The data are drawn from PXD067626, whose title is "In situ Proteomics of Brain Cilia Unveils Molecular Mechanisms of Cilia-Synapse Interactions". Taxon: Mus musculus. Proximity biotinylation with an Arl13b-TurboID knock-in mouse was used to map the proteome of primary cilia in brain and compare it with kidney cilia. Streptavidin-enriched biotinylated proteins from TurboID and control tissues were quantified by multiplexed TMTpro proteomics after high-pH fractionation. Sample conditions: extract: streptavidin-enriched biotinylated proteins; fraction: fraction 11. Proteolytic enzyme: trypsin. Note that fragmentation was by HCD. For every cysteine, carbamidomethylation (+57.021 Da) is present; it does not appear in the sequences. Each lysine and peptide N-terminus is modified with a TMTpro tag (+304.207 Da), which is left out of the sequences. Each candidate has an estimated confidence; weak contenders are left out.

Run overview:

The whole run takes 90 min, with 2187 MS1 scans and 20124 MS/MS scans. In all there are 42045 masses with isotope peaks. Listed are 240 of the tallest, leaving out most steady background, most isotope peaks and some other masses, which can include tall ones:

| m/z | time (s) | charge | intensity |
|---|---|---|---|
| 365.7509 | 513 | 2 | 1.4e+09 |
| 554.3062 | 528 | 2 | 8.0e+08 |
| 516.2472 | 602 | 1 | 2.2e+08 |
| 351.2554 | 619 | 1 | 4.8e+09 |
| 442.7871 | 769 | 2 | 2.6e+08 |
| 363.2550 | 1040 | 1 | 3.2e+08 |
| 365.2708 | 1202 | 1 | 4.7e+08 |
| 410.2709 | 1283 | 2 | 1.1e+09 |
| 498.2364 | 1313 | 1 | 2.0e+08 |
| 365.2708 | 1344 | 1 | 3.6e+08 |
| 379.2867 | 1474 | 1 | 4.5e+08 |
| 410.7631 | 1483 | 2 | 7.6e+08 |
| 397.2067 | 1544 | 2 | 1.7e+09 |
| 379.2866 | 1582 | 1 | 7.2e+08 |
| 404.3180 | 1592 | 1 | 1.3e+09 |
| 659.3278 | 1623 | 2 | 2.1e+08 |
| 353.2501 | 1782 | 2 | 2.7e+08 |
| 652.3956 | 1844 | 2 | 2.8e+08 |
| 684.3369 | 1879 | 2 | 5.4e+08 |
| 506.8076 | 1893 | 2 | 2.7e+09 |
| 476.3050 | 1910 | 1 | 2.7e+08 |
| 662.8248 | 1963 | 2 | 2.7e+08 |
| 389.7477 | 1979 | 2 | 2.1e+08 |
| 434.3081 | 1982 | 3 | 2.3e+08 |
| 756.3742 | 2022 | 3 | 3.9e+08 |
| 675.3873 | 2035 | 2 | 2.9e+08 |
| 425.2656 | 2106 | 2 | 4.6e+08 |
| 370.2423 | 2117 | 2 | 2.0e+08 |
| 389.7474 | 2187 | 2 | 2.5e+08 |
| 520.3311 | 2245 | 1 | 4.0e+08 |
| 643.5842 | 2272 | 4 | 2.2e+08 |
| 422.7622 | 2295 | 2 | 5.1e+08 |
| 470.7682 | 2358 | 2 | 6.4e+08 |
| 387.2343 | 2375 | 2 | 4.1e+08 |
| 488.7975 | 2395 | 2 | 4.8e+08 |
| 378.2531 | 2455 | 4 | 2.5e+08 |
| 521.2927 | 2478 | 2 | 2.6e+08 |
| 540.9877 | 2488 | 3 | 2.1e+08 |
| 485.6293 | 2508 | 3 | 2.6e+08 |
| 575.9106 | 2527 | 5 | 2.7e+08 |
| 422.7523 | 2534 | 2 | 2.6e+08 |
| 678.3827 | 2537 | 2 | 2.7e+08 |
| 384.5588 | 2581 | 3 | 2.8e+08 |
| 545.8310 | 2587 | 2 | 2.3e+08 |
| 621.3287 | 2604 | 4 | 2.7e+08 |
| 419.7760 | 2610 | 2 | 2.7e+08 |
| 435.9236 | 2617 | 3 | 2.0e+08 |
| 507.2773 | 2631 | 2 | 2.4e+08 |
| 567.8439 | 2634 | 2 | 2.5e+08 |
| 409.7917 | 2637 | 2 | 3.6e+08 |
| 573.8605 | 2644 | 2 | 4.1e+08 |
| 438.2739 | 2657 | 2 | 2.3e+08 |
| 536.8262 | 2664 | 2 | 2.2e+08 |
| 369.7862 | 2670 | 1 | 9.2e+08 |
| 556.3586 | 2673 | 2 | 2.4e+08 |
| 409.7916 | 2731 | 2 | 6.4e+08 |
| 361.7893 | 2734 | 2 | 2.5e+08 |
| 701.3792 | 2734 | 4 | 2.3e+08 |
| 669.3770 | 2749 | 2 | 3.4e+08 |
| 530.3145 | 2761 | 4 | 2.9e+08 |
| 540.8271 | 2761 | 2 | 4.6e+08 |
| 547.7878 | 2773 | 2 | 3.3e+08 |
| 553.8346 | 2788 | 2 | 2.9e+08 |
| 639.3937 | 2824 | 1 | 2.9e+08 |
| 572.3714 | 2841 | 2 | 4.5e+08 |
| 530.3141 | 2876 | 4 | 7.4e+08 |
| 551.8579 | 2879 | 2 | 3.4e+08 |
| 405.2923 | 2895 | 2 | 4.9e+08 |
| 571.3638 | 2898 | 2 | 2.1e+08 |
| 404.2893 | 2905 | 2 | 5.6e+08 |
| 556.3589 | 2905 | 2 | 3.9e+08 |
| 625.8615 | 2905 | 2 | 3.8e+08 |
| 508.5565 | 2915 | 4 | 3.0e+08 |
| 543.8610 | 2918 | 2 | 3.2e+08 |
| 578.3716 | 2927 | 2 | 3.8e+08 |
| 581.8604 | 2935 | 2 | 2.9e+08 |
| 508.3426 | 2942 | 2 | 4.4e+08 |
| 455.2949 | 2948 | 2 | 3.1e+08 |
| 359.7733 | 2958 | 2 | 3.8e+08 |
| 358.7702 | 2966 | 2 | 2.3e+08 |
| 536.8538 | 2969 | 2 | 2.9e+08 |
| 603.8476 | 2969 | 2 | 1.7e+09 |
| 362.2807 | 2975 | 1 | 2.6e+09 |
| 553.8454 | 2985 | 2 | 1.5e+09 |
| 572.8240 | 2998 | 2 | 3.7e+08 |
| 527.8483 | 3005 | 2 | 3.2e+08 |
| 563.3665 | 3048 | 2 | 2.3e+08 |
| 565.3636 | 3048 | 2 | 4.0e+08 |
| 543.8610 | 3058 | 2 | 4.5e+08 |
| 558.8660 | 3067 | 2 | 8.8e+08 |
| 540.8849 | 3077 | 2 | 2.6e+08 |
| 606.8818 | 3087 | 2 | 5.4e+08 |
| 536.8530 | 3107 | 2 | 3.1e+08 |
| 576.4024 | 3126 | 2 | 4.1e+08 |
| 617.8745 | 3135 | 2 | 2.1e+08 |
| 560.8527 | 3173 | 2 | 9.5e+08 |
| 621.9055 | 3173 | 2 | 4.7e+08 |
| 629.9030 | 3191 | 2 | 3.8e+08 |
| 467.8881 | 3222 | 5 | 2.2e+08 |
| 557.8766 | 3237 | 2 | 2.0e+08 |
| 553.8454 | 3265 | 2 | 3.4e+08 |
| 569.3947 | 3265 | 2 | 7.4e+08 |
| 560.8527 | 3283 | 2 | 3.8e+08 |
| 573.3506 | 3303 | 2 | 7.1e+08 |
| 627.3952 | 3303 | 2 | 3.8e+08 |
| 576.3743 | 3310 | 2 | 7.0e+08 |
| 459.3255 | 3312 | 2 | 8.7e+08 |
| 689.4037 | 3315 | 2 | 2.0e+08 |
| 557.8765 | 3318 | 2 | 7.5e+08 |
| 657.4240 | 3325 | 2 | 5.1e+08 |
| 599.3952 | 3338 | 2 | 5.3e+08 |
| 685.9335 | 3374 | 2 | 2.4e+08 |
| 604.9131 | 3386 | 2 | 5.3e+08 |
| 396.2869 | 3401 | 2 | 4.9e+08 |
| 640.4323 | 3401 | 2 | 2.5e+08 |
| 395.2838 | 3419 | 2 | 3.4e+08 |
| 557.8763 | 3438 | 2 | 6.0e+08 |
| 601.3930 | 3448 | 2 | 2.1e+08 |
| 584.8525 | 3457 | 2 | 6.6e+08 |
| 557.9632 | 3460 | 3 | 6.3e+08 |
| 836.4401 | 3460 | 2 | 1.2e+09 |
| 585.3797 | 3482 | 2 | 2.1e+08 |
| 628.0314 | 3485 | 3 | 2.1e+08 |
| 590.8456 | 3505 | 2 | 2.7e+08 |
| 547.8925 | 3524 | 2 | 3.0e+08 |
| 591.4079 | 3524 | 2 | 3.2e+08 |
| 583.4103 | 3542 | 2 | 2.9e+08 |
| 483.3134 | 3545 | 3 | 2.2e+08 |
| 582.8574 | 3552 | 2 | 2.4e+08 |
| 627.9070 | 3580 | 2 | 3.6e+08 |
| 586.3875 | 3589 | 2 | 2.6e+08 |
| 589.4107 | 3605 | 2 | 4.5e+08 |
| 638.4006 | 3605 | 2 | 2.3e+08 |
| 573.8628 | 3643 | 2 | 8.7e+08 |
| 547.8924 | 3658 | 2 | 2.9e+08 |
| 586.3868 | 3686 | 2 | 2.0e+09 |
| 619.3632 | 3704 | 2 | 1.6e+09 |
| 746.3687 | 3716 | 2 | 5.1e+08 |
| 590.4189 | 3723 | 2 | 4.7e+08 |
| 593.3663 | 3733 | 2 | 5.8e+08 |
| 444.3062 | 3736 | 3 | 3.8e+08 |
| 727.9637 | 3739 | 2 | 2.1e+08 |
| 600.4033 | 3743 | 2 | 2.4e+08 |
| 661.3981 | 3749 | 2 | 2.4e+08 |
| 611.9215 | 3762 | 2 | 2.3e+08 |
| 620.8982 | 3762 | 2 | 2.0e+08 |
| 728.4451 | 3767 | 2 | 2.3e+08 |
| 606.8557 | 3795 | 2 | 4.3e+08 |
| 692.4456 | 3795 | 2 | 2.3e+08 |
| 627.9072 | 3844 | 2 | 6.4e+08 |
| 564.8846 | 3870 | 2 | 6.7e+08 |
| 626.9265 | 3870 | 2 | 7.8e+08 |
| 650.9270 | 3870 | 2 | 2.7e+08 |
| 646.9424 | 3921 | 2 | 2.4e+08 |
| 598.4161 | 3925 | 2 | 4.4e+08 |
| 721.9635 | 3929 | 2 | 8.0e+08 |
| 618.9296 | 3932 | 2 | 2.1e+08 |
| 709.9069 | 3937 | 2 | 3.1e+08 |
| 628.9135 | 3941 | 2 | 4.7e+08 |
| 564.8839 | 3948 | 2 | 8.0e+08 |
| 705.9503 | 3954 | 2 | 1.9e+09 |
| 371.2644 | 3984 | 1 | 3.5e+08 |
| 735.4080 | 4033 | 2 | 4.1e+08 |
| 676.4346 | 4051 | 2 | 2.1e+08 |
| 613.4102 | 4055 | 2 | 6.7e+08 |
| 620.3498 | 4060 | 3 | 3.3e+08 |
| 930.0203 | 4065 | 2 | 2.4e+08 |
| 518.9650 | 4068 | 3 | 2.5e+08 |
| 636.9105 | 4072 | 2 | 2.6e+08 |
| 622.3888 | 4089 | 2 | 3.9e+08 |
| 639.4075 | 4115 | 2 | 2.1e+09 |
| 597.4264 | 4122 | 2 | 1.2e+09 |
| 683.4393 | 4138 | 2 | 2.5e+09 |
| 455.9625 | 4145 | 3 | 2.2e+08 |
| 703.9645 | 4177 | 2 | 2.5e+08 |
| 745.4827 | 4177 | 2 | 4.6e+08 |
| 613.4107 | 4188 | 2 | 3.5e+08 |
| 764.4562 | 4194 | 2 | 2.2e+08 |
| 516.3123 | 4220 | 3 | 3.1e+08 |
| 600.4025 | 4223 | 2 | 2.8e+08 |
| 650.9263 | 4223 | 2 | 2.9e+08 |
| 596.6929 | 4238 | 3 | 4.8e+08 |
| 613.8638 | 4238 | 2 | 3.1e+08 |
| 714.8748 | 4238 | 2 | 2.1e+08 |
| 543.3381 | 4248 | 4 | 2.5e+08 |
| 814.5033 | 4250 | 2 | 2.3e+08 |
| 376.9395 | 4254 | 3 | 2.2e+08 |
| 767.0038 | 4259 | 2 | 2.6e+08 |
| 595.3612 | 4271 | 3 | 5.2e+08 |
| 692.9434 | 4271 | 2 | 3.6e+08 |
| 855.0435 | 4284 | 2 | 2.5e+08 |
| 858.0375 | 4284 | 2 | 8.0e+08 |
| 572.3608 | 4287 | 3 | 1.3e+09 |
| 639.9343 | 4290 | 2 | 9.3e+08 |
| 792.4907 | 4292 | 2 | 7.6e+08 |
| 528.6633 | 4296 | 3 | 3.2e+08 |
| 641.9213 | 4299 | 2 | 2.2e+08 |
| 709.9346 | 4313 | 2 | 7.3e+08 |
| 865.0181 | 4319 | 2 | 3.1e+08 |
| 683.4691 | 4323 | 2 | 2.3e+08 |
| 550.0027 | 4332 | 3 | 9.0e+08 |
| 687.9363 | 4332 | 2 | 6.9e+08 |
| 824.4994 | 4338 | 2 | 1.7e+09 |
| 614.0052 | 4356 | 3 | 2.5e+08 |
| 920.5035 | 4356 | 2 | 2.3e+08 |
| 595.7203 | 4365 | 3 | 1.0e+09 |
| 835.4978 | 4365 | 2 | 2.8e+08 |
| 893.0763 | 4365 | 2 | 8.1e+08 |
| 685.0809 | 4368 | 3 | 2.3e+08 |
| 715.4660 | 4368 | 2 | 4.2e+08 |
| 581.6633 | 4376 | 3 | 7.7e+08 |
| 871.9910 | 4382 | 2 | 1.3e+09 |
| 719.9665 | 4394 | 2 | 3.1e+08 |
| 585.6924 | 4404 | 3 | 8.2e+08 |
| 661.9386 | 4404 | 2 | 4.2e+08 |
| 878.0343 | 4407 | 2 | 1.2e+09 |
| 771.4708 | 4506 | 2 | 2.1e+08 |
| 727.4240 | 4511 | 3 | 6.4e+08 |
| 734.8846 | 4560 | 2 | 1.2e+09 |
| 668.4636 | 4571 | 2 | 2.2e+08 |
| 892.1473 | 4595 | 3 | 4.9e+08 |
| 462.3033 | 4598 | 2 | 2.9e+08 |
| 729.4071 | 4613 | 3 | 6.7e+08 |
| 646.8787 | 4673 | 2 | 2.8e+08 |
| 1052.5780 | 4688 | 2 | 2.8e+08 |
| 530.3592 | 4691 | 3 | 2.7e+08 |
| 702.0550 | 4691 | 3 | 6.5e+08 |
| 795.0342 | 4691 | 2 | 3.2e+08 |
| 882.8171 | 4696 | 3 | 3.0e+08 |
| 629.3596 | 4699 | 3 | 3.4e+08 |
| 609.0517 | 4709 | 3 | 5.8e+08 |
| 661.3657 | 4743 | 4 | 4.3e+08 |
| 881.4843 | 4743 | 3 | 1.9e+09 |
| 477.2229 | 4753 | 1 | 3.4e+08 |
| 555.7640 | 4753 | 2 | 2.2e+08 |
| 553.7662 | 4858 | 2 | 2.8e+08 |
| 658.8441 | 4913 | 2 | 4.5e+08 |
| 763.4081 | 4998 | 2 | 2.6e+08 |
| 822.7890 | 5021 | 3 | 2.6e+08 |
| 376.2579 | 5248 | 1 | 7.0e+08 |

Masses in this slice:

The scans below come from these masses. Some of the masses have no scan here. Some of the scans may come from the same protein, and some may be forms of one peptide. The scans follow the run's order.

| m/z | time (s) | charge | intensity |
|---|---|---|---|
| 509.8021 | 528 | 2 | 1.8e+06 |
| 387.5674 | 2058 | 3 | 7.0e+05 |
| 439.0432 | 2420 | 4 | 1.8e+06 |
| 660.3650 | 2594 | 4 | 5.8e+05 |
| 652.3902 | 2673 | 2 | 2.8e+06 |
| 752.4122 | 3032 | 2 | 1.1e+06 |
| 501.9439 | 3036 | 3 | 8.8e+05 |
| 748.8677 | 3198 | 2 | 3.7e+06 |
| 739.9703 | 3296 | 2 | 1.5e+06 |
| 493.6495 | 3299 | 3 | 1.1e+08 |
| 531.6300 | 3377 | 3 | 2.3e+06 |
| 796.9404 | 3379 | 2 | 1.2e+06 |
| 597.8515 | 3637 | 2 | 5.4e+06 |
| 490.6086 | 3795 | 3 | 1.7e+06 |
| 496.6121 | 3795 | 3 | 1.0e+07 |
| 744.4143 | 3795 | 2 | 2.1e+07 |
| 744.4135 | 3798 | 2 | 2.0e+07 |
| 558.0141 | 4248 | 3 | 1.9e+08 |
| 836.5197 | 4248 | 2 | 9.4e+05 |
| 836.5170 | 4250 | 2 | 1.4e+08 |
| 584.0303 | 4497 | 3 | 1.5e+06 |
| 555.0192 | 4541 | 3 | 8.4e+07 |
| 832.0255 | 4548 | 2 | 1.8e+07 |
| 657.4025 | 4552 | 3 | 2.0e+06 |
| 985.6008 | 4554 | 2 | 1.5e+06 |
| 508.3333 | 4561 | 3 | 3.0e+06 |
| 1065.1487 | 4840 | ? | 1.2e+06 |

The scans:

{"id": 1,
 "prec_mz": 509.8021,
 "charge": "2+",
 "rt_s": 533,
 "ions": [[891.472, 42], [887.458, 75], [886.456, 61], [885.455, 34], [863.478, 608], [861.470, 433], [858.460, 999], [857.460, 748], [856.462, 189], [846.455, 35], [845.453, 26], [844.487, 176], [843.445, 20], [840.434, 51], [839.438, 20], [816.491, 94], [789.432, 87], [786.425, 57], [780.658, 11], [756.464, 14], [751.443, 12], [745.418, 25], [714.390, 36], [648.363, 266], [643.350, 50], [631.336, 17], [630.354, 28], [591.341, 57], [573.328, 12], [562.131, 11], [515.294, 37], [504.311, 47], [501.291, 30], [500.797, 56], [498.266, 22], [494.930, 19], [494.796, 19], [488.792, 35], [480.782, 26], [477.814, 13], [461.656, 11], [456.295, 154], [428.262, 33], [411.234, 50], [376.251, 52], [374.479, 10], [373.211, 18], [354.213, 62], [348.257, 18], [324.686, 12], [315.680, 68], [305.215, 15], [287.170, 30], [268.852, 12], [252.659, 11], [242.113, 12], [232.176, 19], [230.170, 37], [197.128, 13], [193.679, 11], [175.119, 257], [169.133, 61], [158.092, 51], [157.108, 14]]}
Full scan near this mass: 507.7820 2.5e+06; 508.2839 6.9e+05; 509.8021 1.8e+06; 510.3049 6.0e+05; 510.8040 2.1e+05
Marked peaks:
| m/z | ion |
|---|---|
| 648.363 | b4 |
| 175.119 | y1 |
| 844.487 | b6 |
| 816.491 | a6 |
| 354.213 | y3-NH3 |
| 591.341 | b3 |
| 500.797 | p-H2O++ |
| 376.251 | b1 |
| 158.092 | y1-NH3 |
| 643.350 | y6 |
| 411.234 | y4-NH3 |
| 504.311 | b2 |
| 515.294 | y5 |
| 428.262 | y4 |
| 501.291 | p-NH3++ |
| 630.354 | b4-H2O |
| 745.418 | b5 |
| 498.266 | y5-NH3 |
| 348.257 | a1 |
| 631.336 | b4-NH3 |
| 305.215 | whole tag |
| 157.108 | y1-H2O |
| 573.328 | b3-H2O |
| 242.113 | internal-SGP |
Call: AQSGPVR
Assignment confidence: 99%
From: Adenylyl cyclase-associated protein 1 (Cap1, P40124)

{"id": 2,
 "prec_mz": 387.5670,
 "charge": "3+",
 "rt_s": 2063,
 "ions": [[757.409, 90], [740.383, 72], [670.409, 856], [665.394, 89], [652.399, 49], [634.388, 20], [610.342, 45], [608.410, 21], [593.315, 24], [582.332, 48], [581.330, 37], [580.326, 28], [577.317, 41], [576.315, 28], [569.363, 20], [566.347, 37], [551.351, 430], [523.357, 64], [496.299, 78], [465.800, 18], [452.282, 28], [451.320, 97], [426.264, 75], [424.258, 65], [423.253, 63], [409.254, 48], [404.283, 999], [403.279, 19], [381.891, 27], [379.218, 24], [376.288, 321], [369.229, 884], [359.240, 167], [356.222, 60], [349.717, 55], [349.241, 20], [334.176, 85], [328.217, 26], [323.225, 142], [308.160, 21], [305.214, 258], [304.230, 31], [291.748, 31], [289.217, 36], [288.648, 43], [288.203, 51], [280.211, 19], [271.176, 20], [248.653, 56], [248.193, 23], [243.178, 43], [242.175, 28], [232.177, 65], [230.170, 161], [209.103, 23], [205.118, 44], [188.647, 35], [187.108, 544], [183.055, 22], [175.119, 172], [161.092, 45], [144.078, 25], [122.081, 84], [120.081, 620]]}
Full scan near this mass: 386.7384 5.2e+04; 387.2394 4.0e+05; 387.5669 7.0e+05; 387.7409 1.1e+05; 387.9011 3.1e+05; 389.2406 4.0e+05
Marked peaks:
| m/z | ion |
|---|---|
| 404.283 | b1 |
| 120.081 | Imm-F |
| 551.351 | b2 |
| 376.288 | a1 |
| 305.214 | whole tag |
| 175.119 | y1 |
| 359.240 | y3 |
| 757.409 | y6 |
| 665.394 | b3 |
| 496.299 | y4 |
| 740.383 | y6-NH3 |
| 523.357 | a2 |
| 248.653 | y4++ |
| 288.203 | y2 |
| 610.342 | y5 |
| 381.891 | p-NH3+++ |
| 593.315 | y5-NH3 |
| 209.103 | internal-HA |
| 271.176 | y2-NH3 |
Call: VFNHAIR
Assignment confidence: 99%
From: Cytoplasmic FMR1-interacting protein 1 (Cyfip1, Q7TMB8)

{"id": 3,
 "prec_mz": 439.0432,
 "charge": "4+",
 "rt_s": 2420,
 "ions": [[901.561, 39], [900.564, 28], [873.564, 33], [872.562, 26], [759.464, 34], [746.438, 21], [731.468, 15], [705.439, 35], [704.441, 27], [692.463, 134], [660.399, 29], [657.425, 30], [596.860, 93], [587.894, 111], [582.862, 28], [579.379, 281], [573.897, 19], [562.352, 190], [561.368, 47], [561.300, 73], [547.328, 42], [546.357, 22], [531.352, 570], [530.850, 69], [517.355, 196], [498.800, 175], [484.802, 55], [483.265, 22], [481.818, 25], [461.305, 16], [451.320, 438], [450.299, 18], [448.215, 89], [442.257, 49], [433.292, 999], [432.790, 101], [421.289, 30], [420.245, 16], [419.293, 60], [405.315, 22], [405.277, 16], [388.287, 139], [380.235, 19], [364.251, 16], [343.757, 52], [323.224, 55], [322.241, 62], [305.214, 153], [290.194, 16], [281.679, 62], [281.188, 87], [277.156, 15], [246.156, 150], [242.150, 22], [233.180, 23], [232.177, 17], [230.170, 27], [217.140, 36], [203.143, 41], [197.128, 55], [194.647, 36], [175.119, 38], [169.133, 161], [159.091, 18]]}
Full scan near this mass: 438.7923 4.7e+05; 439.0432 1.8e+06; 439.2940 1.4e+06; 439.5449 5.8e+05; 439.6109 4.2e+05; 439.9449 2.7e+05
Marked peaks:
| m/z | ion |
|---|---|
| 433.292 | b2++ |
| 531.352 | b4++ |
| 451.320 | y1 |
| 579.379 | y2 |
| 562.352 | y2-NH3 |
| 169.133 | internal-PV-CO |
| 305.214 | whole tag |
| 692.463 | y3 |
| 587.894 | b5++ |
| 281.679 | y2-NH3++ |
| 197.128 | internal-PV |
| 561.368 | y2-H2O |
| 481.818 | b3++ |
| 242.150 | internal-LQ |
| 290.194 | y2++ |
| 405.277 | a1 |
Call: QKPVLQK
Assignment confidence: 98%
From: 2-oxoglutarate dehydrogenase complex component E1 (Ogdh, Q60597)

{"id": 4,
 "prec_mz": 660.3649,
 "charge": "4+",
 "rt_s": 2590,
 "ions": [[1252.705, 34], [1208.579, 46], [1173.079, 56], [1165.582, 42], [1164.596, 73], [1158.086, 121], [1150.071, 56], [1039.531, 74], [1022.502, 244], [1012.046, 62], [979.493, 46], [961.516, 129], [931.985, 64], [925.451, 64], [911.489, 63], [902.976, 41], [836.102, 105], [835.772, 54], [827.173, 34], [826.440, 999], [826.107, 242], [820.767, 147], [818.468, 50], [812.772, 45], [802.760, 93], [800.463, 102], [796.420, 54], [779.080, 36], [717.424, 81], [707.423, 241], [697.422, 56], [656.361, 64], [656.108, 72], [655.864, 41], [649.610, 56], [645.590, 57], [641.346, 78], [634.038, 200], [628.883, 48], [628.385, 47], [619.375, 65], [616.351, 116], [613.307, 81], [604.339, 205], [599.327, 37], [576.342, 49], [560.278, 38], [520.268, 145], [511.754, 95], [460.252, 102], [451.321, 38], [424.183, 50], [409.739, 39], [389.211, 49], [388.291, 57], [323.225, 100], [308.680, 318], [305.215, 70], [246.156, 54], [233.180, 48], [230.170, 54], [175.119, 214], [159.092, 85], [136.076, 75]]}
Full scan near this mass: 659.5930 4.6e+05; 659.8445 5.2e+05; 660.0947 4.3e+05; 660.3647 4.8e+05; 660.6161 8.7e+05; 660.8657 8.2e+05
Marked peaks:
| m/z | ion |
|---|---|
| 308.680 | y5++ |
| 1022.502 | y9-NH3 |
| 707.423 | b8++ |
| 175.119 | y1 |
| 604.339 | b4 |
| 520.268 | y9++ |
| 961.516 | y13++ |
| 616.351 | y5 |
| 800.463 | b9++ |
| 460.252 | y4 |
| 511.754 | y9-NH3++ |
| 159.092 | Imm-W |
| 717.424 | b5 |
| 613.307 | y10++ |
| 641.346 | y13+++ |
| 136.076 | Imm-Y |
| 1039.531 | y9 |
| 656.108 | p-NH3++++ |
| 305.215 | whole tag |
| 656.361 | p-NH3++++ isotope |
| 925.451 | y8-NH3 |
| 1012.046 | b13++ |
| 697.422 | internal-TYK |
| 424.183 | internal-PPND |
| 818.468 | b6 |
| 576.342 | a4 |
| 1208.579 | y10-NH3 |
| 655.864 | p-H2O++++ |
| 599.327 | y5-NH3 |
Call: GGGQITYKWPPNDRPSTR
Assignment confidence: 90%
From: Neurexin-1 (Nrxn1, Q9CS84)

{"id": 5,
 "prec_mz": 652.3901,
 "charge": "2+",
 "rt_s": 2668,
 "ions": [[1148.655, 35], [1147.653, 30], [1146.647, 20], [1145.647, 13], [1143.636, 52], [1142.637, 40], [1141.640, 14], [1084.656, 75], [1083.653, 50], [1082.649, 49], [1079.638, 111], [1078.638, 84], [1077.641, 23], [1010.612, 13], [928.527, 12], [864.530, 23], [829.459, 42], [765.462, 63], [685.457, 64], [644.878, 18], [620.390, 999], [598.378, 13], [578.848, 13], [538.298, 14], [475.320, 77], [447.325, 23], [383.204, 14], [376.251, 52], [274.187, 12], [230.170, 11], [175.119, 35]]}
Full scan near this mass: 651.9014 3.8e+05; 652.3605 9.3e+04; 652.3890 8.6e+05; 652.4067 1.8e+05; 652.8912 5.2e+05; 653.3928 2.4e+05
Marked peaks:
| m/z | ion |
|---|---|
| 620.390 | p-CH4SO++ |
| 475.320 | b2 |
| 685.457 | b4 |
| 765.462 | y7-CH4SO |
| 376.251 | b1 |
| 829.459 | y7 |
| 175.119 | y1 |
| 864.530 | y8-CH4SO |
| 447.325 | a2 |
| 274.187 | y2 |
| 928.527 | y8 |
Call: AVPLPM(ox)TVR
Assignment confidence: 99%
From: Phytanoyl-CoA hydroxylase-interacting protein (Phyhip, Q8K0S0) (or a close relative)

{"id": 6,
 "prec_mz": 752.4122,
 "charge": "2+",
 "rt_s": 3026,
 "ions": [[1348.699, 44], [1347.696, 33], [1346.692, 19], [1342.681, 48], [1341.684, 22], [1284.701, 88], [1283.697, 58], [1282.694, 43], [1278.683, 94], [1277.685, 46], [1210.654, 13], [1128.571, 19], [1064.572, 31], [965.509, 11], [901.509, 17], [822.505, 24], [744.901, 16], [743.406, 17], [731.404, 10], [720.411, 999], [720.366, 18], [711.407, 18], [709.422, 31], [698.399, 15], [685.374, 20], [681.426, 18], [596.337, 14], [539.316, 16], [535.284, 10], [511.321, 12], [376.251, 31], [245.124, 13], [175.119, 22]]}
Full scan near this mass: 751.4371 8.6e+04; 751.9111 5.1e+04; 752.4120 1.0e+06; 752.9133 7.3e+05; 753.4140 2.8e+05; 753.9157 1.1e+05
Marked peaks:
| m/z | ion |
|---|---|
| 720.411 | p-CH4SO++ |
| 709.422 | b4 |
| 1064.572 | y10-CH4SO |
| 376.251 | b1 |
| 822.505 | b5 |
| 175.119 | y1 |
| 1128.571 | y10 |
| 681.426 | a4 |
| 901.509 | y9-CH4SO |
| 743.406 | p-H2O++ |
| 539.316 | b2 |
| 596.337 | b3 |
| 245.124 | y2-NH3 |
| 511.321 | a2 |
| 965.509 | y9 |
| 535.284 | y5 |
| 731.404 | y7-CH4SO |
Call: AYGILM(ox)ATTSR
Assignment confidence: 90%
From: Neurexin-1 (Nrxn1, Q9CS84)

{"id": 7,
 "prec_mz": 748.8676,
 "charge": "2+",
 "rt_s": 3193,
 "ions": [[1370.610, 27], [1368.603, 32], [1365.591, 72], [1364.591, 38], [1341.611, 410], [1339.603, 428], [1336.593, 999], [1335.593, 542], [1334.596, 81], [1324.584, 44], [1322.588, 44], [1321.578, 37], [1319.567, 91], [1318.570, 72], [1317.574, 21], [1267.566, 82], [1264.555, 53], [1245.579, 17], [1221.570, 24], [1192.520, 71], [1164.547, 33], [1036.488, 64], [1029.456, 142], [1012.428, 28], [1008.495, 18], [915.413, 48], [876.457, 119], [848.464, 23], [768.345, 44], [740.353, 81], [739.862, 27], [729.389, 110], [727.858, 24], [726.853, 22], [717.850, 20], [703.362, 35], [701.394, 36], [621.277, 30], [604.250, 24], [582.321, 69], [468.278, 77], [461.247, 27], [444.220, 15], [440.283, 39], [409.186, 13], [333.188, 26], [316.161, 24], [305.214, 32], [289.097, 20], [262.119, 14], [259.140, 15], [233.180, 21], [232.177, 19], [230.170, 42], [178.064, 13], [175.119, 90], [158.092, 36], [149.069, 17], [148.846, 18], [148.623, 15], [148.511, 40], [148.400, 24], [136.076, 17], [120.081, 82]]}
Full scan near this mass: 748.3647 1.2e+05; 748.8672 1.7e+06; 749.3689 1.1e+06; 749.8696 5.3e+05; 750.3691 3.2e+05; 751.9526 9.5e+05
Marked peaks:
| m/z | ion |
|---|---|
| 1029.456 | y8 |
| 876.457 | b4 |
| 729.389 | b3 |
| 175.119 | y1 |
| 120.081 | Imm-F |
| 740.353 | p-NH3++ |
| 468.278 | b1 |
| 582.321 | b2 |
| 1036.488 | b5 |
| 915.413 | y7 |
| 768.345 | y6 |
| 440.283 | a1 |
| 158.092 | y1-NH3 |
| 701.394 | a3 |
| 1164.547 | b6 |
| 305.214 | whole tag |
| 621.277 | y5 |
| 1012.428 | y8-NH3 |
| 739.862 | p-H2O++ |
| 461.247 | y4 |
| 333.188 | y3 |
| 604.250 | y5-NH3 |
| 1221.570 | b7 |
| 316.161 | y3-NH3 |
| 848.464 | a4 |
| 1008.495 | a5 |
| 136.076 | Imm-Y |
| 259.140 | y2-NH3 |
| 444.220 | y4-NH3 |
| 409.186 | internal-NFF |
Call: YNFFCQGTR
Assignment confidence: 99%
From: Very long chain fatty acid elongase 5 (Elovl5, Q8BHI7)

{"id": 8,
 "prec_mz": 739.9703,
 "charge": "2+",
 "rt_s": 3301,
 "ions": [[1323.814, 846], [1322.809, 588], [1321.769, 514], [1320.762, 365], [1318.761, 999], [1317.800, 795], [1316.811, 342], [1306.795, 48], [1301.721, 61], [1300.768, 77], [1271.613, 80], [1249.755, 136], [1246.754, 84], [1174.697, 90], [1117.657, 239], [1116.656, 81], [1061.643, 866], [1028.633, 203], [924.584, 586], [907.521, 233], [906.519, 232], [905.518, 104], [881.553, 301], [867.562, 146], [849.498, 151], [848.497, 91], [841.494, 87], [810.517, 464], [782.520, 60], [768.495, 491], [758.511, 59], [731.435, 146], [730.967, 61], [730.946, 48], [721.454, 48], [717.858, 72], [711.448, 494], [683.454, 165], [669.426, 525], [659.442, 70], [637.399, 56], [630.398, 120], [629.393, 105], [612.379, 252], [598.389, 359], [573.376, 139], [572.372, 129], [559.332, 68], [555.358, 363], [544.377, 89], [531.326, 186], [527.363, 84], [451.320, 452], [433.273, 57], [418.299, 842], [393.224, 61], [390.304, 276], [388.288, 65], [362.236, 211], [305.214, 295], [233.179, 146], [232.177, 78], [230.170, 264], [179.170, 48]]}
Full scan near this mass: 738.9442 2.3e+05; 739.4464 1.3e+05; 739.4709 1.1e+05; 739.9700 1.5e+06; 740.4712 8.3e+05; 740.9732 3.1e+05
Marked peaks:
| m/z | ion |
|---|---|
| 1061.643 | y7 |
| 418.299 | b1 |
| 924.584 | y6 |
| 669.426 | y3 |
| 711.448 | b4 |
| 768.495 | y4 |
| 810.517 | b5 |
| 451.320 | y1 |
| 555.358 | b2 |
| 598.389 | y2 |
| 881.553 | b6 |
| 305.214 | whole tag |
| 390.304 | a1 |
| 612.379 | b3 |
| 531.326 | y7++ |
| 683.454 | a4 |
| 867.562 | y5 |
| 527.363 | a2 |
| 393.224 | internal-HGVV |
| 730.967 | p-H2O++ |
| 782.520 | a5 |
Call: IHGVVAFK
Assignment confidence: 99%
From: Neurexin-1 (Nrxn1, Q9CS84)

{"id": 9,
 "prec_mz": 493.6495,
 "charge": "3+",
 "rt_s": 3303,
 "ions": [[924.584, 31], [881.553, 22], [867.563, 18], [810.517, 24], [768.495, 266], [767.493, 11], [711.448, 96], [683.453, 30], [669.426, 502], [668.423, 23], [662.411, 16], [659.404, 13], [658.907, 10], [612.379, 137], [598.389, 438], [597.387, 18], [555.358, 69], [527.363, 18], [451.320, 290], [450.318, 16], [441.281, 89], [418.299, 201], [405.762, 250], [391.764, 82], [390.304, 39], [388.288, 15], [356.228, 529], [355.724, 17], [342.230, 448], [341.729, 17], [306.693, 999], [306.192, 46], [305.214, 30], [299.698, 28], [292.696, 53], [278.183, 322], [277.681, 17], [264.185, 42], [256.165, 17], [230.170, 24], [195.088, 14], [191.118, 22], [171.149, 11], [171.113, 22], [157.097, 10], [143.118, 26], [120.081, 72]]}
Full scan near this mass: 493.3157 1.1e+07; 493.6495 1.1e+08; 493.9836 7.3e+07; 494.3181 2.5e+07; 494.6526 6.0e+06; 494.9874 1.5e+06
Same neutral mass as scan 8, at another charge and at about the same time. The peaks in common include that scan's b5, b6, y1, y2, y3, y4, y5 and y6.
Marked peaks:
| m/z | ion |
|---|---|
| 306.693 | b3++ |
| 356.228 | b4++ |
| 669.426 | y3 |
| 598.389 | y2 |
| 278.183 | b2++ |
| 451.320 | y1 |
| 768.495 | y4 |
| 405.762 | b5++ |
| 418.299 | b1 |
| 612.379 | b3 |
| 711.448 | b4 |
| 441.281 | b6++ |
| 120.081 | Imm-F |
| 555.358 | b2 |
| 390.304 | a1 |
| 924.584 | y6 |
| 305.214 | whole tag |
| 683.453 | a4 |
| 299.698 | y2++ |
| 143.118 | internal-VA-CO |
| 810.517 | b5 |
| 171.113 | internal-VA |
| 881.553 | b6 |
| 867.563 | y5 |
| 527.363 | a2 |
| 256.165 | internal-GVV |
| 195.088 | internal-HG |
| 157.097 | internal-GV |
Call: IHGVVAFK
Assignment confidence: 99%
From: Neurexin-1 (Nrxn1, Q9CS84)

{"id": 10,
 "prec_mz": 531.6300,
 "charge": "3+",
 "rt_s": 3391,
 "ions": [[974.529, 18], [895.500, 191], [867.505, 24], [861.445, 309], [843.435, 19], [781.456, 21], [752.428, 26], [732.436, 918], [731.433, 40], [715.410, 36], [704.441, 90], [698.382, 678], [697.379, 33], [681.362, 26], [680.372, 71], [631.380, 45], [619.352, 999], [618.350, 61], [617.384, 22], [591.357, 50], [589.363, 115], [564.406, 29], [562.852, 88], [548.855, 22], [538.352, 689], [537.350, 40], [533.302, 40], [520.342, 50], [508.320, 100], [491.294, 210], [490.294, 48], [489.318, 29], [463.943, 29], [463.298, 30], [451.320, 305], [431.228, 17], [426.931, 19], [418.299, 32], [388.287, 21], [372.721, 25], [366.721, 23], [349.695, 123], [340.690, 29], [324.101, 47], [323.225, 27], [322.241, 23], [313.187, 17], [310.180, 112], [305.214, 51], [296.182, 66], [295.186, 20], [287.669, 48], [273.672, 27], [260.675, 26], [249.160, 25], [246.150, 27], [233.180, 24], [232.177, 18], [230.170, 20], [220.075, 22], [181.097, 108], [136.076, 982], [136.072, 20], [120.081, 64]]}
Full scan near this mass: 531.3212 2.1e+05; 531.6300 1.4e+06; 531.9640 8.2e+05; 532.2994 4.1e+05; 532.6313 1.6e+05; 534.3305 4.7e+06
Marked peaks:
| m/z | ion |
|---|---|
| 619.352 | b2 |
| 136.076 | Imm-Y |
| 732.436 | b3 |
| 538.352 | y2 |
| 698.382 | y3 |
| 861.445 | y4 |
| 451.320 | y1 |
| 491.294 | b1 |
| 895.500 | b4 |
| 349.695 | y3++ |
| 704.441 | a3 |
| 680.372 | y3-H2O |
| 305.214 | whole tag |
| 520.342 | y2-H2O |
| 591.357 | a2 |
| 324.101 | internal-YC |
| 715.410 | b3-NH3 |
| 463.298 | a1 |
| 340.690 | y3-H2O++ |
| 260.675 | y2-H2O++ |
| 681.362 | y3-NH3 |
| 867.505 | a4 |
| 843.435 | y4-H2O |
| 974.529 | y5 |
| 431.228 | y4++ |
Call: WQIYCSK
Assignment confidence: 99%
From: Disheveled-associated activator of morphogenesis 1 (Daam1, Q8BPM0) (or a close relative)

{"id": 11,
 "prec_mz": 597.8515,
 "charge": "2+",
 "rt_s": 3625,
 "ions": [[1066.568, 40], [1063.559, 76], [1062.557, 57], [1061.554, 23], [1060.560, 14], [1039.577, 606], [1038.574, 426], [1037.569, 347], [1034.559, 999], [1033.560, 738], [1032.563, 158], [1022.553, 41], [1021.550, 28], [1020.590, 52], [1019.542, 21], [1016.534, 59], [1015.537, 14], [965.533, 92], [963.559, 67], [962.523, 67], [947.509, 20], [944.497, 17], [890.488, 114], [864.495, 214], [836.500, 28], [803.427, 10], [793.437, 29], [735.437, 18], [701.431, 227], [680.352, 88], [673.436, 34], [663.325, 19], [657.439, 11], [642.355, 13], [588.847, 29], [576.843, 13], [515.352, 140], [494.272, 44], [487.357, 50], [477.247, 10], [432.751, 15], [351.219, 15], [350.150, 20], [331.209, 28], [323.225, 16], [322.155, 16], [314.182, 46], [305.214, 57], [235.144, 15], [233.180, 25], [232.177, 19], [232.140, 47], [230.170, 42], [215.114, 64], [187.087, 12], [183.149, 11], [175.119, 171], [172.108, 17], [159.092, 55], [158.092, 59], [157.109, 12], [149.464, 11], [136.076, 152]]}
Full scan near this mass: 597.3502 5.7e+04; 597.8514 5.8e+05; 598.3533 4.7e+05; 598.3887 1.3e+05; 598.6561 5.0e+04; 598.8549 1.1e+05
Marked peaks:
| m/z | ion |
|---|---|
| 701.431 | b3 |
| 864.495 | b4 |
| 175.119 | y1 |
| 136.076 | Imm-Y |
| 515.352 | b2 |
| 680.352 | y5 |
| 963.559 | b5 |
| 215.114 | y2-NH3 |
| 158.092 | y1-NH3 |
| 305.214 | whole tag |
| 159.092 | Imm-W |
| 1020.590 | b6 |
| 487.357 | a2 |
| 232.140 | y2 |
| 314.182 | y3-NH3 |
| 494.272 | y4 |
| 673.436 | a3 |
| 793.437 | y6 |
| 588.847 | p-H2O++ |
| 836.500 | a4 |
| 331.209 | y3 |
| 663.325 | y5-NH3 |
| 157.109 | y1-H2O |
| 477.247 | y4-NH3 |
Call: PIWYVGR
Assignment confidence: 99%
From: a variant or close relative of 2-oxoglutarate dehydrogenase complex component E1 (Ogdh, Q60597)

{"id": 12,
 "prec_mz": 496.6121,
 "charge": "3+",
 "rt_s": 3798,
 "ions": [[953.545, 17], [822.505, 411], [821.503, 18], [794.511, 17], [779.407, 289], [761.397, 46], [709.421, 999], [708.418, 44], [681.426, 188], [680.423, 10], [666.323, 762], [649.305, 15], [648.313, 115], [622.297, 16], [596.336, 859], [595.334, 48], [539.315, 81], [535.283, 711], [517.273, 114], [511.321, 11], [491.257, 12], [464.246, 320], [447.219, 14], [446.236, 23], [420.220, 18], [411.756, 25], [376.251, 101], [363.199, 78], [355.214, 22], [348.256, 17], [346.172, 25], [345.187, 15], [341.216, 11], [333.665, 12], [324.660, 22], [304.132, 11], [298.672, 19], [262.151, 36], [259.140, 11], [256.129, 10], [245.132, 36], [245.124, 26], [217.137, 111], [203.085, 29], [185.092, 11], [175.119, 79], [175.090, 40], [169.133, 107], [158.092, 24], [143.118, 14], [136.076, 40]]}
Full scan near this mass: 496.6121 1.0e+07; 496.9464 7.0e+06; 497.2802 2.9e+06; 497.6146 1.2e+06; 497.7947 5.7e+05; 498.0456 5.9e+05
Compared with scan 6, this peptide measures about 16.00 Da lighter. The peaks in common include scan 6's b1, b2, b3, b4, b5, y1 and y5.
Marked peaks:
| m/z | ion |
|---|---|
| 709.421 | b4 |
| 596.336 | b3 |
| 666.323 | y6 |
| 535.283 | y5 |
| 822.505 | b5 |
| 464.246 | y4 |
| 779.407 | y7 |
| 681.426 | a4 |
| 648.313 | y6-H2O |
| 517.273 | y5-H2O |
| 217.137 | internal-LM-CO |
| 376.251 | b1 |
| 539.315 | b2 |
| 175.119 | y1 |
| 363.199 | y3 |
| 761.397 | y7-H2O |
| 175.090 | internal-MA-CO |
| 136.076 | Imm-Y |
| 245.132 | internal-LM |
| 262.151 | y2 |
| 203.085 | internal-MA |
| 245.124 | y2-NH3 |
| 346.172 | y3-NH3 |
| 158.092 | y1-NH3 |
| 446.236 | y4-H2O |
| 324.660 | y6-H2O++ |
| 953.545 | b6 |
| 794.511 | a5 |
| 348.256 | a1 |
| 345.187 | y3-H2O |
| 447.219 | y4-NH3 |
| 333.665 | y6++ |
| 511.321 | a2 |
| 304.132 | internal-MAT |
| 259.140 | y5-H2O++ |
Call: AYGILMATTSR
Assignment confidence: 99%
From: Neurexin-1 (Nrxn1, Q9CS84)

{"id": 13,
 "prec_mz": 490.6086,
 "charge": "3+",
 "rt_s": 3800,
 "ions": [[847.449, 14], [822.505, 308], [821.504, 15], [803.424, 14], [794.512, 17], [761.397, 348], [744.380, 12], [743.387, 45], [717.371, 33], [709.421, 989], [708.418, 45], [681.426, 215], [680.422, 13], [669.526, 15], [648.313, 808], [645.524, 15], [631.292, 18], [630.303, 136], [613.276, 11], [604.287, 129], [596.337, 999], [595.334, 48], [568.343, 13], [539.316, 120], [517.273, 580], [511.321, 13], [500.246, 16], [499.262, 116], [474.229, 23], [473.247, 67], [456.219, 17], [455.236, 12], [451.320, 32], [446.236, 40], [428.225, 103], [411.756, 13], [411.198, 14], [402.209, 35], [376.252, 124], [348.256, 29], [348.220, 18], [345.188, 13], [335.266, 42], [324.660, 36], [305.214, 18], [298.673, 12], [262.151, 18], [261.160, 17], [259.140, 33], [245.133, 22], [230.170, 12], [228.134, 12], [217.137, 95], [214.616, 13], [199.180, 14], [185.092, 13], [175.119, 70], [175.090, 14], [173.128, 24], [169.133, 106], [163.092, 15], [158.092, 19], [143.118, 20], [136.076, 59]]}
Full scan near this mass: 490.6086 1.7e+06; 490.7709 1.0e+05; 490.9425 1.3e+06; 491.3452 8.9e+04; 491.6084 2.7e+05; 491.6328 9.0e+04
Relative to scan 12, this peptide measures about 18.01 Da lighter. The peaks in common include that scan's b1, b2, b3, b4, b5, y1 and y2. Moved by the same mass, divided by the ion's charge: scan 12's y3 to 345.188, y4 to 446.236, y5 to 517.273, y6 to 648.313, y6++ to 324.660.
Marked peaks:
| m/z | ion |
|---|---|
| 596.337 | b3 |
| 709.421 | b4 |
| 648.313 | y6 |
| 517.273 | y5 |
| 761.397 | y7 |
| 822.505 | b5 |
| 681.426 | a4 |
| 630.303 | y6-H2O |
| 376.252 | b1 |
| 539.316 | b2 |
| 499.262 | y5-H2O |
| 428.225 | y4-H2O |
| 217.137 | internal-LM-CO |
| 175.119 | y1 |
| 136.076 | Imm-Y |
| 743.387 | y7-H2O |
| 446.236 | y4 |
| 324.660 | y6++ |
| 259.140 | y5++ |
| 348.256 | a1 |
| 245.133 | internal-LM |
| 158.092 | y1-NH3 |
| 305.214 | whole tag |
| 631.292 | y6-NH3 |
| 262.151 | y2 |
| 794.512 | a5 |
| 500.246 | y5-NH3 |
| 568.343 | a3 |
| 511.321 | a2 |
| 185.092 | internal-TT(-h2o) |
| 345.188 | y3 |
| 214.616 | y4-H2O++ |
Call: AYGILMATT(-h2o)SR
Assignment confidence: 65%
Next best: AYGILMAT(-h2o)TSR [20%]
Localization is not certain.
From: Neurexin-1 (Nrxn1, Q9CS84)

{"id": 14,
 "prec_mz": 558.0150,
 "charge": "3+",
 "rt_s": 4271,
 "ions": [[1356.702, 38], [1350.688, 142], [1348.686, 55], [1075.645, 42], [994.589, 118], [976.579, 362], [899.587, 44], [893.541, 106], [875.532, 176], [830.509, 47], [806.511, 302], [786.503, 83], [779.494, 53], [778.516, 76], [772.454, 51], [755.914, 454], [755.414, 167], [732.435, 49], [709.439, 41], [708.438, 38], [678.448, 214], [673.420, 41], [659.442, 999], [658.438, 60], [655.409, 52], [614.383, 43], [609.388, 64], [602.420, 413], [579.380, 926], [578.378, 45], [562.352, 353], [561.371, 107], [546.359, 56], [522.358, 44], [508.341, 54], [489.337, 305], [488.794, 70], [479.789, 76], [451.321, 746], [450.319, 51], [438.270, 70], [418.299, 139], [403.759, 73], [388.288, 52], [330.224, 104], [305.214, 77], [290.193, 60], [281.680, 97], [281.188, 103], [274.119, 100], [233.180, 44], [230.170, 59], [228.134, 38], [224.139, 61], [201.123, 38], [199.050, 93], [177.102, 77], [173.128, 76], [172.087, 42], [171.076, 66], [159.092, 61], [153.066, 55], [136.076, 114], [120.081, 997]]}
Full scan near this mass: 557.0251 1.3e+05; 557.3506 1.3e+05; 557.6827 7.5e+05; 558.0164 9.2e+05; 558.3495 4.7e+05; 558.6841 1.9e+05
Marked peaks:
| m/z | ion |
|---|---|
| 659.442 | b4 |
| 120.081 | Imm-F |
| 579.380 | y2 |
| 451.321 | y1 |
| 602.420 | b3 |
| 976.579 | b7-H2O |
| 562.352 | y2-NH3 |
| 489.337 | b2 |
| 806.511 | b5 |
| 678.448 | y3 |
| 875.532 | b6-H2O |
| 418.299 | b1 |
| 994.589 | b7 |
| 561.371 | y2-H2O |
| 893.541 | b6 |
| 281.680 | y2-NH3++ |
| 305.214 | whole tag |
| 778.516 | a5 |
| 173.128 | internal-TV-CO |
| 290.193 | y2++ |
| 779.494 | y4 |
| 1075.645 | b8-H2O |
| 201.123 | internal-TV |
| 228.134 | internal-VQ |
Call: LAIGFSTVQK
Assignment confidence: 99%
From: Neurexin-1 (Nrxn1, Q9CS84)

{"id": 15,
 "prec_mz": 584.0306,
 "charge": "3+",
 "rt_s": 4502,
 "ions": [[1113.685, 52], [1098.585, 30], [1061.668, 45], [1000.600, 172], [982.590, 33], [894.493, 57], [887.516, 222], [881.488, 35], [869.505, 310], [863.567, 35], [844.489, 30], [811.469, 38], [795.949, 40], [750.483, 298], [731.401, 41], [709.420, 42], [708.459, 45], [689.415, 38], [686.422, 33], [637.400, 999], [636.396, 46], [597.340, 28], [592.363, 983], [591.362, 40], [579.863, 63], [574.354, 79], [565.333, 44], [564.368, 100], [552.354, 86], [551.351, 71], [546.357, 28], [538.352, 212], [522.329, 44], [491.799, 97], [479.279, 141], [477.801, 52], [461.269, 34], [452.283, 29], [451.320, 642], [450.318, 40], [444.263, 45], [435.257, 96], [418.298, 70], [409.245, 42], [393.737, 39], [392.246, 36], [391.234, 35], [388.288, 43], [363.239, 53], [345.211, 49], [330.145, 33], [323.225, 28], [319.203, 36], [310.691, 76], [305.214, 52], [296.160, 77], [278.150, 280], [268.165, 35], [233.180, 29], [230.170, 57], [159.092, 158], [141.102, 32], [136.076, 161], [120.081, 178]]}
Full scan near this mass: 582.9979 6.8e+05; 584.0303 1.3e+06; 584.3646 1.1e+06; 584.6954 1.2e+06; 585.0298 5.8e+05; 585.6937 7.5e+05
Marked peaks:
| m/z | ion |
|---|---|
| 637.400 | y2 |
| 592.363 | b3 |
| 451.320 | y1 |
| 869.505 | b6-H2O |
| 750.483 | y3 |
| 278.150 | internal-PPT-H2O |
| 887.516 | b6 |
| 1000.600 | b7 |
| 159.092 | Imm-W |
| 479.279 | b2 |
| 564.368 | a3 |
| 574.354 | b3-H2O |
| 296.160 | internal-PPT |
| 310.691 | y2-NH3++ |
| 579.863 | y7++ |
| 305.214 | whole tag |
| 1113.685 | b8 |
| 1061.668 | y6 |
| 522.329 | y6-H2O++ |
| 409.245 | internal-LPPT |
| 689.415 | b4 |
| 319.203 | y2++ |
| 392.246 | b1 |
| 863.567 | y4 |
| 461.269 | b2-H2O |
| 982.590 | b7-H2O |
Call: SSLPPTIIWK
Assignment confidence: 99%
From: Neural cell adhesion molecule 1 (Ncam1, P13595)

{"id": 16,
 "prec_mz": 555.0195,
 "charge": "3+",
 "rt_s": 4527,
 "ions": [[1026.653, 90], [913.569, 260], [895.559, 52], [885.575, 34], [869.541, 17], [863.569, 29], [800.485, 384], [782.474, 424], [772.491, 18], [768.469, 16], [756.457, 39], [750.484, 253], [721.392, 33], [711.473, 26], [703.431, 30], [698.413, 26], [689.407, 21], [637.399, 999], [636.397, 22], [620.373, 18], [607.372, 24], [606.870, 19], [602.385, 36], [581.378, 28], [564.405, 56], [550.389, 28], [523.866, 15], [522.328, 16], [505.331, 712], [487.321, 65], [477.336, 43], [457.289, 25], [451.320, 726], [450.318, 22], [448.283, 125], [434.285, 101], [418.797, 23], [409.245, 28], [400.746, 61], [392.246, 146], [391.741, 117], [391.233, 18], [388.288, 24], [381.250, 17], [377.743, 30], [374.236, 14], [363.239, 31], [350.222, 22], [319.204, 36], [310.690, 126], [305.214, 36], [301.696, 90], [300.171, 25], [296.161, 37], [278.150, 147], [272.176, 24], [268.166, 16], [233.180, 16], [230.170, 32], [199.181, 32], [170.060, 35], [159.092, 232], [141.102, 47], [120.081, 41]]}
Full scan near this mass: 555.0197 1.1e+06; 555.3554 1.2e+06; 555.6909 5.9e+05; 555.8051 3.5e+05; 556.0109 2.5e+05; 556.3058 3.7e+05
Compared with scan 15, the neutral mass is about 87.03 Da lighter. Shared peaks include scan 15's b1, y1, y2, y2++, y3 and y4. Moved by the same mass: that scan's b3 to 505.331 (b2 here), b4 to 602.385 (b3 here), b6 to 800.485 (b5 here), b7 to 913.569 (b6 here), b8 to 1026.653 (b7 here).
Marked peaks:
| m/z | ion |
|---|---|
| 637.399 | y2 |
| 451.320 | y1 |
| 505.331 | b2 |
| 782.474 | b5-H2O |
| 800.485 | b5 |
| 913.569 | b6 |
| 750.484 | y3 |
| 159.092 | Imm-W |
| 278.150 | internal-PPT-H2O |
| 392.246 | b1 |
| 310.690 | y2-NH3++ |
| 1026.653 | b7 |
| 487.321 | b2-H2O |
| 895.559 | b6-H2O |
| 477.336 | a2 |
| 296.161 | internal-PPT |
| 602.385 | b3 |
| 305.214 | whole tag |
| 319.204 | y2++ |
| 885.575 | a6 |
| 863.569 | y4 |
| 409.245 | internal-LPPT |
| 300.171 | internal-IW |
| 272.176 | internal-IW-CO |
| 772.491 | a5 |
| 620.373 | y2-NH3 |
| 522.328 | y6-H2O++ |
Call: SLPPTIIWK
Assignment confidence: 99%
From: Neural cell adhesion molecule 1 (Ncam1, P13595)

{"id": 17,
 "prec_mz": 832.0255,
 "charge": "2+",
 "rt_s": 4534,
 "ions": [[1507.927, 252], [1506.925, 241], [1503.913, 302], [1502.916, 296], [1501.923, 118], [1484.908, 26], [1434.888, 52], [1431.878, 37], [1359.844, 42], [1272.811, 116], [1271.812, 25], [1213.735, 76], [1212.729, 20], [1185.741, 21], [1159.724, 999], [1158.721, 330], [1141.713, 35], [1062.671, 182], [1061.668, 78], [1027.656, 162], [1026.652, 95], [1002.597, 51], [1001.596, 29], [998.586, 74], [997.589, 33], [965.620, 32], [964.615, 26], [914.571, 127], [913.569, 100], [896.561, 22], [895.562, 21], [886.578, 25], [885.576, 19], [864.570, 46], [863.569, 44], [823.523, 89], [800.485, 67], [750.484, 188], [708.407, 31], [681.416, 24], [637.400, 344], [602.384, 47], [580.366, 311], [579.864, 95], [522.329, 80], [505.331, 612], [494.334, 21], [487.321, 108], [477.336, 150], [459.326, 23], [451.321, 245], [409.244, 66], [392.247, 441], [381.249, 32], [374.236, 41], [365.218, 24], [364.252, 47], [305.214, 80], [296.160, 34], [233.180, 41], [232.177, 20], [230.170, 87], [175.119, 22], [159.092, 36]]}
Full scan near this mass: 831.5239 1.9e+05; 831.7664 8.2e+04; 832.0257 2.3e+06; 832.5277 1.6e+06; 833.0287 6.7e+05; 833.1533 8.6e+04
Same neutral mass as scan 16, at another charge and at about the same time. The peaks in common include that scan's b3, b5, b6, b7, y1, y2, y3 and y4.
Marked peaks:
| m/z | ion |
|---|---|
| 505.331 | b2 |
| 392.247 | b1 |
| 637.400 | y2 |
| 1158.721 | y7 |
| 451.321 | y1 |
| 750.484 | y3 |
| 477.336 | a2 |
| 487.321 | b2-H2O |
| 913.569 | b6 |
| 579.864 | y7++ |
| 1026.652 | b7 |
| 305.214 | whole tag |
| 522.329 | y6-H2O++ |
| 1061.668 | y6 |
| 800.485 | b5 |
| 409.244 | internal-LPPT |
| 364.252 | a1 |
| 602.384 | b3 |
| 864.570 | y4 isotope |
| 863.569 | y4 |
| 159.092 | Imm-W |
| 296.160 | internal-PPT |
| 708.407 | internal-PPTIIW |
| 964.615 | y5 |
| 1271.812 | y8 |
| 896.561 | b6-H2O isotope |
| 895.562 | b6-H2O |
| 1212.729 | b8 |
| 885.576 | a6 |
Call: SLPPTIIWK
Assignment confidence: 99%
From: Neural cell adhesion molecule 1 (Ncam1, P13595)

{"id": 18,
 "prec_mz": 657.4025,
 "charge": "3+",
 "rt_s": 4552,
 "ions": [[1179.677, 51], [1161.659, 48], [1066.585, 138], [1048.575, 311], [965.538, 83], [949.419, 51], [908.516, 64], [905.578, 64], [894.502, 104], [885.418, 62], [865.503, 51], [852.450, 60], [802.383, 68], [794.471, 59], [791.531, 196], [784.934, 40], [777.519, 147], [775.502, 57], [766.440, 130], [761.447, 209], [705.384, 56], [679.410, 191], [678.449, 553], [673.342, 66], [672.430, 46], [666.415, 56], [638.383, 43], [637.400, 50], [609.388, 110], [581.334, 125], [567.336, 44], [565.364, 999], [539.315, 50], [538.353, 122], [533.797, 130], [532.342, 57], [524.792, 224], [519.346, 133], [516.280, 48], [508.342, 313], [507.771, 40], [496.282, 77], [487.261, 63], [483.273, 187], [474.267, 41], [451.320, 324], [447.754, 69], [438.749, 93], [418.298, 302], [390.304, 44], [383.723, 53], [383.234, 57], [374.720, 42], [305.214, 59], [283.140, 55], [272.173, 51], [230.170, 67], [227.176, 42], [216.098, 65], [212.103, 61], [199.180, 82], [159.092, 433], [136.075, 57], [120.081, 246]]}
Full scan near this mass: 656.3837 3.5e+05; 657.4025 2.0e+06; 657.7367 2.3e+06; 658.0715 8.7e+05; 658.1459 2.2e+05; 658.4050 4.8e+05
Marked peaks:
| m/z | ion |
|---|---|
| 565.364 | b2 |
| 678.449 | y4 |
| 451.320 | y1 |
| 508.342 | y2 |
| 1048.575 | b7-H2O |
| 418.298 | b1 |
| 120.081 | Imm-F |
| 791.531 | y5 |
| 679.410 | b3 |
| 1066.585 | b7 |
| 766.440 | b4 |
| 894.502 | b5 |
| 965.538 | b6 |
| 199.180 | internal-II-CO |
| 216.098 | internal-SQ |
| 305.214 | whole tag |
| 1179.677 | b8 |
| 1161.659 | b8-H2O |
| 390.304 | a1 |
| 227.176 | internal-II |
Call: IFNSQATIIIGGK
Assignment confidence: 99%
From: Neurexin-1 (Nrxn1, Q9CS84)

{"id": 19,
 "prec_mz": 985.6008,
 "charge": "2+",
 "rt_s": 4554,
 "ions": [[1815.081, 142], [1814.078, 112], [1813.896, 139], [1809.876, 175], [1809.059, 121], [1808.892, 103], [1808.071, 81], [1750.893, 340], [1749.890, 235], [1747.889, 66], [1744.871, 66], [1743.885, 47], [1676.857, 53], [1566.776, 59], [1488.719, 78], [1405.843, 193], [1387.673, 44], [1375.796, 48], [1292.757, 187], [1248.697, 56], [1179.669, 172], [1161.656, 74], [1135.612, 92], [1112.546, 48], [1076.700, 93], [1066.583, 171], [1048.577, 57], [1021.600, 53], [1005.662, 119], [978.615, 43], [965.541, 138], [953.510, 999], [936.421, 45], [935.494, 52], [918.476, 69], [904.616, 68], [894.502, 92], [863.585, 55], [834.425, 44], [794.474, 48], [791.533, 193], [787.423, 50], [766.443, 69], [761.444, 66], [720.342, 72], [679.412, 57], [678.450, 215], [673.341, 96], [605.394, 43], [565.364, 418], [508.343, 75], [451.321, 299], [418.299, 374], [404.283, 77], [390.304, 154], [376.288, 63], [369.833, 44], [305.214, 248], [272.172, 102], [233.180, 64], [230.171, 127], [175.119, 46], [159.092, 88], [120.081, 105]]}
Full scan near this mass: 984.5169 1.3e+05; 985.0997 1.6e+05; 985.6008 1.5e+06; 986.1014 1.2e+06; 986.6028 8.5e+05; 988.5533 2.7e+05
The same neutral mass as scan 18, at another charge and at about the same time. The peaks in common include that scan's b5, b6, b7, b8, y1, y2, y4 and y5.
Marked peaks:
| m/z | ion |
|---|---|
| 565.364 | b2 |
| 418.299 | b1 |
| 451.321 | y1 |
| 305.214 | whole tag |
| 678.450 | y4 |
| 1405.843 | b10 |
| 791.533 | y5 |
| 1292.757 | b9 |
| 1179.669 | b8 |
| 1066.583 | b7 |
| 390.304 | a1 |
| 965.541 | b6 |
| 1005.662 | y7 |
| 120.081 | Imm-F |
| 1076.700 | y8 |
| 894.502 | b5 |
| 508.343 | y2 |
| 1161.656 | b8-H2O |
| 766.443 | b4 |
| 904.616 | y6 |
| 1048.577 | b7-H2O |
| 679.412 | b3 |
Call: IFNSQATIIIGGK
Assignment confidence: 99%
From: Neurexin-1 (Nrxn1, Q9CS84)

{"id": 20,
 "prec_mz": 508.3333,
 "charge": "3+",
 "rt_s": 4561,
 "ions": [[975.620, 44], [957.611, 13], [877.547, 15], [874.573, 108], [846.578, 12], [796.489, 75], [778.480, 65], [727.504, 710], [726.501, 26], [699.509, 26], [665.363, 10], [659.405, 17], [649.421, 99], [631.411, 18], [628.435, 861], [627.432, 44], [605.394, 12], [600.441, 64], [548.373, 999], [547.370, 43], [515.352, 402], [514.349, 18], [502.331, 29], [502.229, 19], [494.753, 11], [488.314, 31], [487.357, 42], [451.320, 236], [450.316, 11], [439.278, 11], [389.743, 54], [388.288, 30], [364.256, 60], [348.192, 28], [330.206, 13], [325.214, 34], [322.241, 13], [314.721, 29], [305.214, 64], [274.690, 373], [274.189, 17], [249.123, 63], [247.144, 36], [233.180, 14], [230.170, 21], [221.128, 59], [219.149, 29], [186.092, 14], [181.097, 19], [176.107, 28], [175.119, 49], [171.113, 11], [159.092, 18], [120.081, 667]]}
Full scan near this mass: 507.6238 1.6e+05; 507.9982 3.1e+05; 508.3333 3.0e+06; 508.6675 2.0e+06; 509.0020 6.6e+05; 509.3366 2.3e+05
Marked peaks:
| m/z | ion |
|---|---|
| 548.373 | y2 |
| 628.435 | b3 |
| 727.504 | b4 |
| 120.081 | Imm-F |
| 515.352 | b2 |
| 274.690 | y2++ |
| 451.320 | y1 |
| 874.573 | b5 |
| 649.421 | y3 |
| 796.489 | y4 |
| 778.480 | y4-H2O |
| 305.214 | whole tag |
| 600.441 | a3 |
| 249.123 | internal-FT |
| 221.128 | internal-FT-CO |
| 389.743 | y4-H2O++ |
| 975.620 | b6 |
| 487.357 | a2 |
| 247.144 | internal-VF |
| 325.214 | y3++ |
| 219.149 | internal-VF-CO |
| 502.331 | p-H2O+++ |
| 348.192 | internal-VFT |
| 699.509 | a4 |
| 631.411 | y3-H2O |
| 877.547 | y5-H2O |
| 957.611 | b6-H2O |
| 846.578 | a5 |
| 439.278 | y5-H2O++ |
Call: PLIVFTPK
Assignment confidence: 99%
From: 2-oxoglutarate dehydrogenase complex component E1 (Ogdh, Q60597)

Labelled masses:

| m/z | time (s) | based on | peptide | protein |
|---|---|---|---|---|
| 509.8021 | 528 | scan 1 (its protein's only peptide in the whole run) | AQSGPVR | Cap1 (rests on one peptide) |
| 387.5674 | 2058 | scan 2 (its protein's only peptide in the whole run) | VFNHAIR | Cyfip1 (rests on one peptide) |
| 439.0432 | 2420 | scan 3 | QKPVLQK | Ogdh |
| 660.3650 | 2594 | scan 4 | GGGQITYKWPPNDRPSTR | Nrxn1 |
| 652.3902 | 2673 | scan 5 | AVPLPM(ox)TVR | Phyhip (or a close relative) |
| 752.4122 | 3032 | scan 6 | AYGILM(ox)ATTSR | Nrxn1 |
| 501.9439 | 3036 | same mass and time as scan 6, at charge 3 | AYGILM(ox)ATTSR | Nrxn1 |
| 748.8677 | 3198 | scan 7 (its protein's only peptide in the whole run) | YNFFCQGTR | Elovl5 (rests on one peptide) |
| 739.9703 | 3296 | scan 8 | IHGVVAFK | Nrxn1 |
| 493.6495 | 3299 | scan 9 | IHGVVAFK | Nrxn1 |
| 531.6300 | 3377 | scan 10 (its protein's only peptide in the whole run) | WQIYCSK | Daam1 (or a close relative) (rests on one peptide) |
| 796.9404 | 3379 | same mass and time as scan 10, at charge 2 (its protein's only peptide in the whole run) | WQIYCSK | Daam1 (or a close relative) (rests on one peptide) |
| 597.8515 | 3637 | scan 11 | PIWYVGR | a variant or close relative of Ogdh |
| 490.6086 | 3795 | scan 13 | AYGILMATT(-h2o)SR (site uncertain) | Nrxn1 |
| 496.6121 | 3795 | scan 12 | AYGILMATTSR | Nrxn1 |
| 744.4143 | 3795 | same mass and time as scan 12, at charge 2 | AYGILMATTSR | Nrxn1 |
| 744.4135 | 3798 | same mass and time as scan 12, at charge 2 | AYGILMATTSR | Nrxn1 |
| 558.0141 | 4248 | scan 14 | LAIGFSTVQK | Nrxn1 |
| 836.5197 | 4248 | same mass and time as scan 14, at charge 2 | LAIGFSTVQK | Nrxn1 |
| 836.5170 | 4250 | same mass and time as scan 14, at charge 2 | LAIGFSTVQK | Nrxn1 |
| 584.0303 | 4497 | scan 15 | SSLPPTIIWK | Ncam1 |
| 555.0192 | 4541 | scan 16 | SLPPTIIWK | Ncam1 |
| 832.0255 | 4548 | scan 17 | SLPPTIIWK | Ncam1 |
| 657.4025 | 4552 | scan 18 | IFNSQATIIIGGK | Nrxn1 |
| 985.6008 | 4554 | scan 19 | IFNSQATIIIGGK | Nrxn1 |
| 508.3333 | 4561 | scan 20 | PLIVFTPK | Ogdh |
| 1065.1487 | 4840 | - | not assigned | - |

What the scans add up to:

- Scans 3, 11 and 20: 3 peptides of 2-oxoglutarate dehydrogenase complex component E1 (Ogdh, Q60597) or of its close relatives.
- Scans 4, 6, 8, 9, 12, 13, 14, 18 and 19: 5 peptides of Neurexin-1 (Nrxn1, Q9CS84). These scans cover residues 472-479, 758-768, 1138-1155, 1159-1168 and 1282-1294 of its 1514 residues.
- Scans 15, 16 and 17: 2 peptides of Neural cell adhesion molecule 1 (Ncam1, P13595). These scans cover residues 143-152 of its 1115 residues.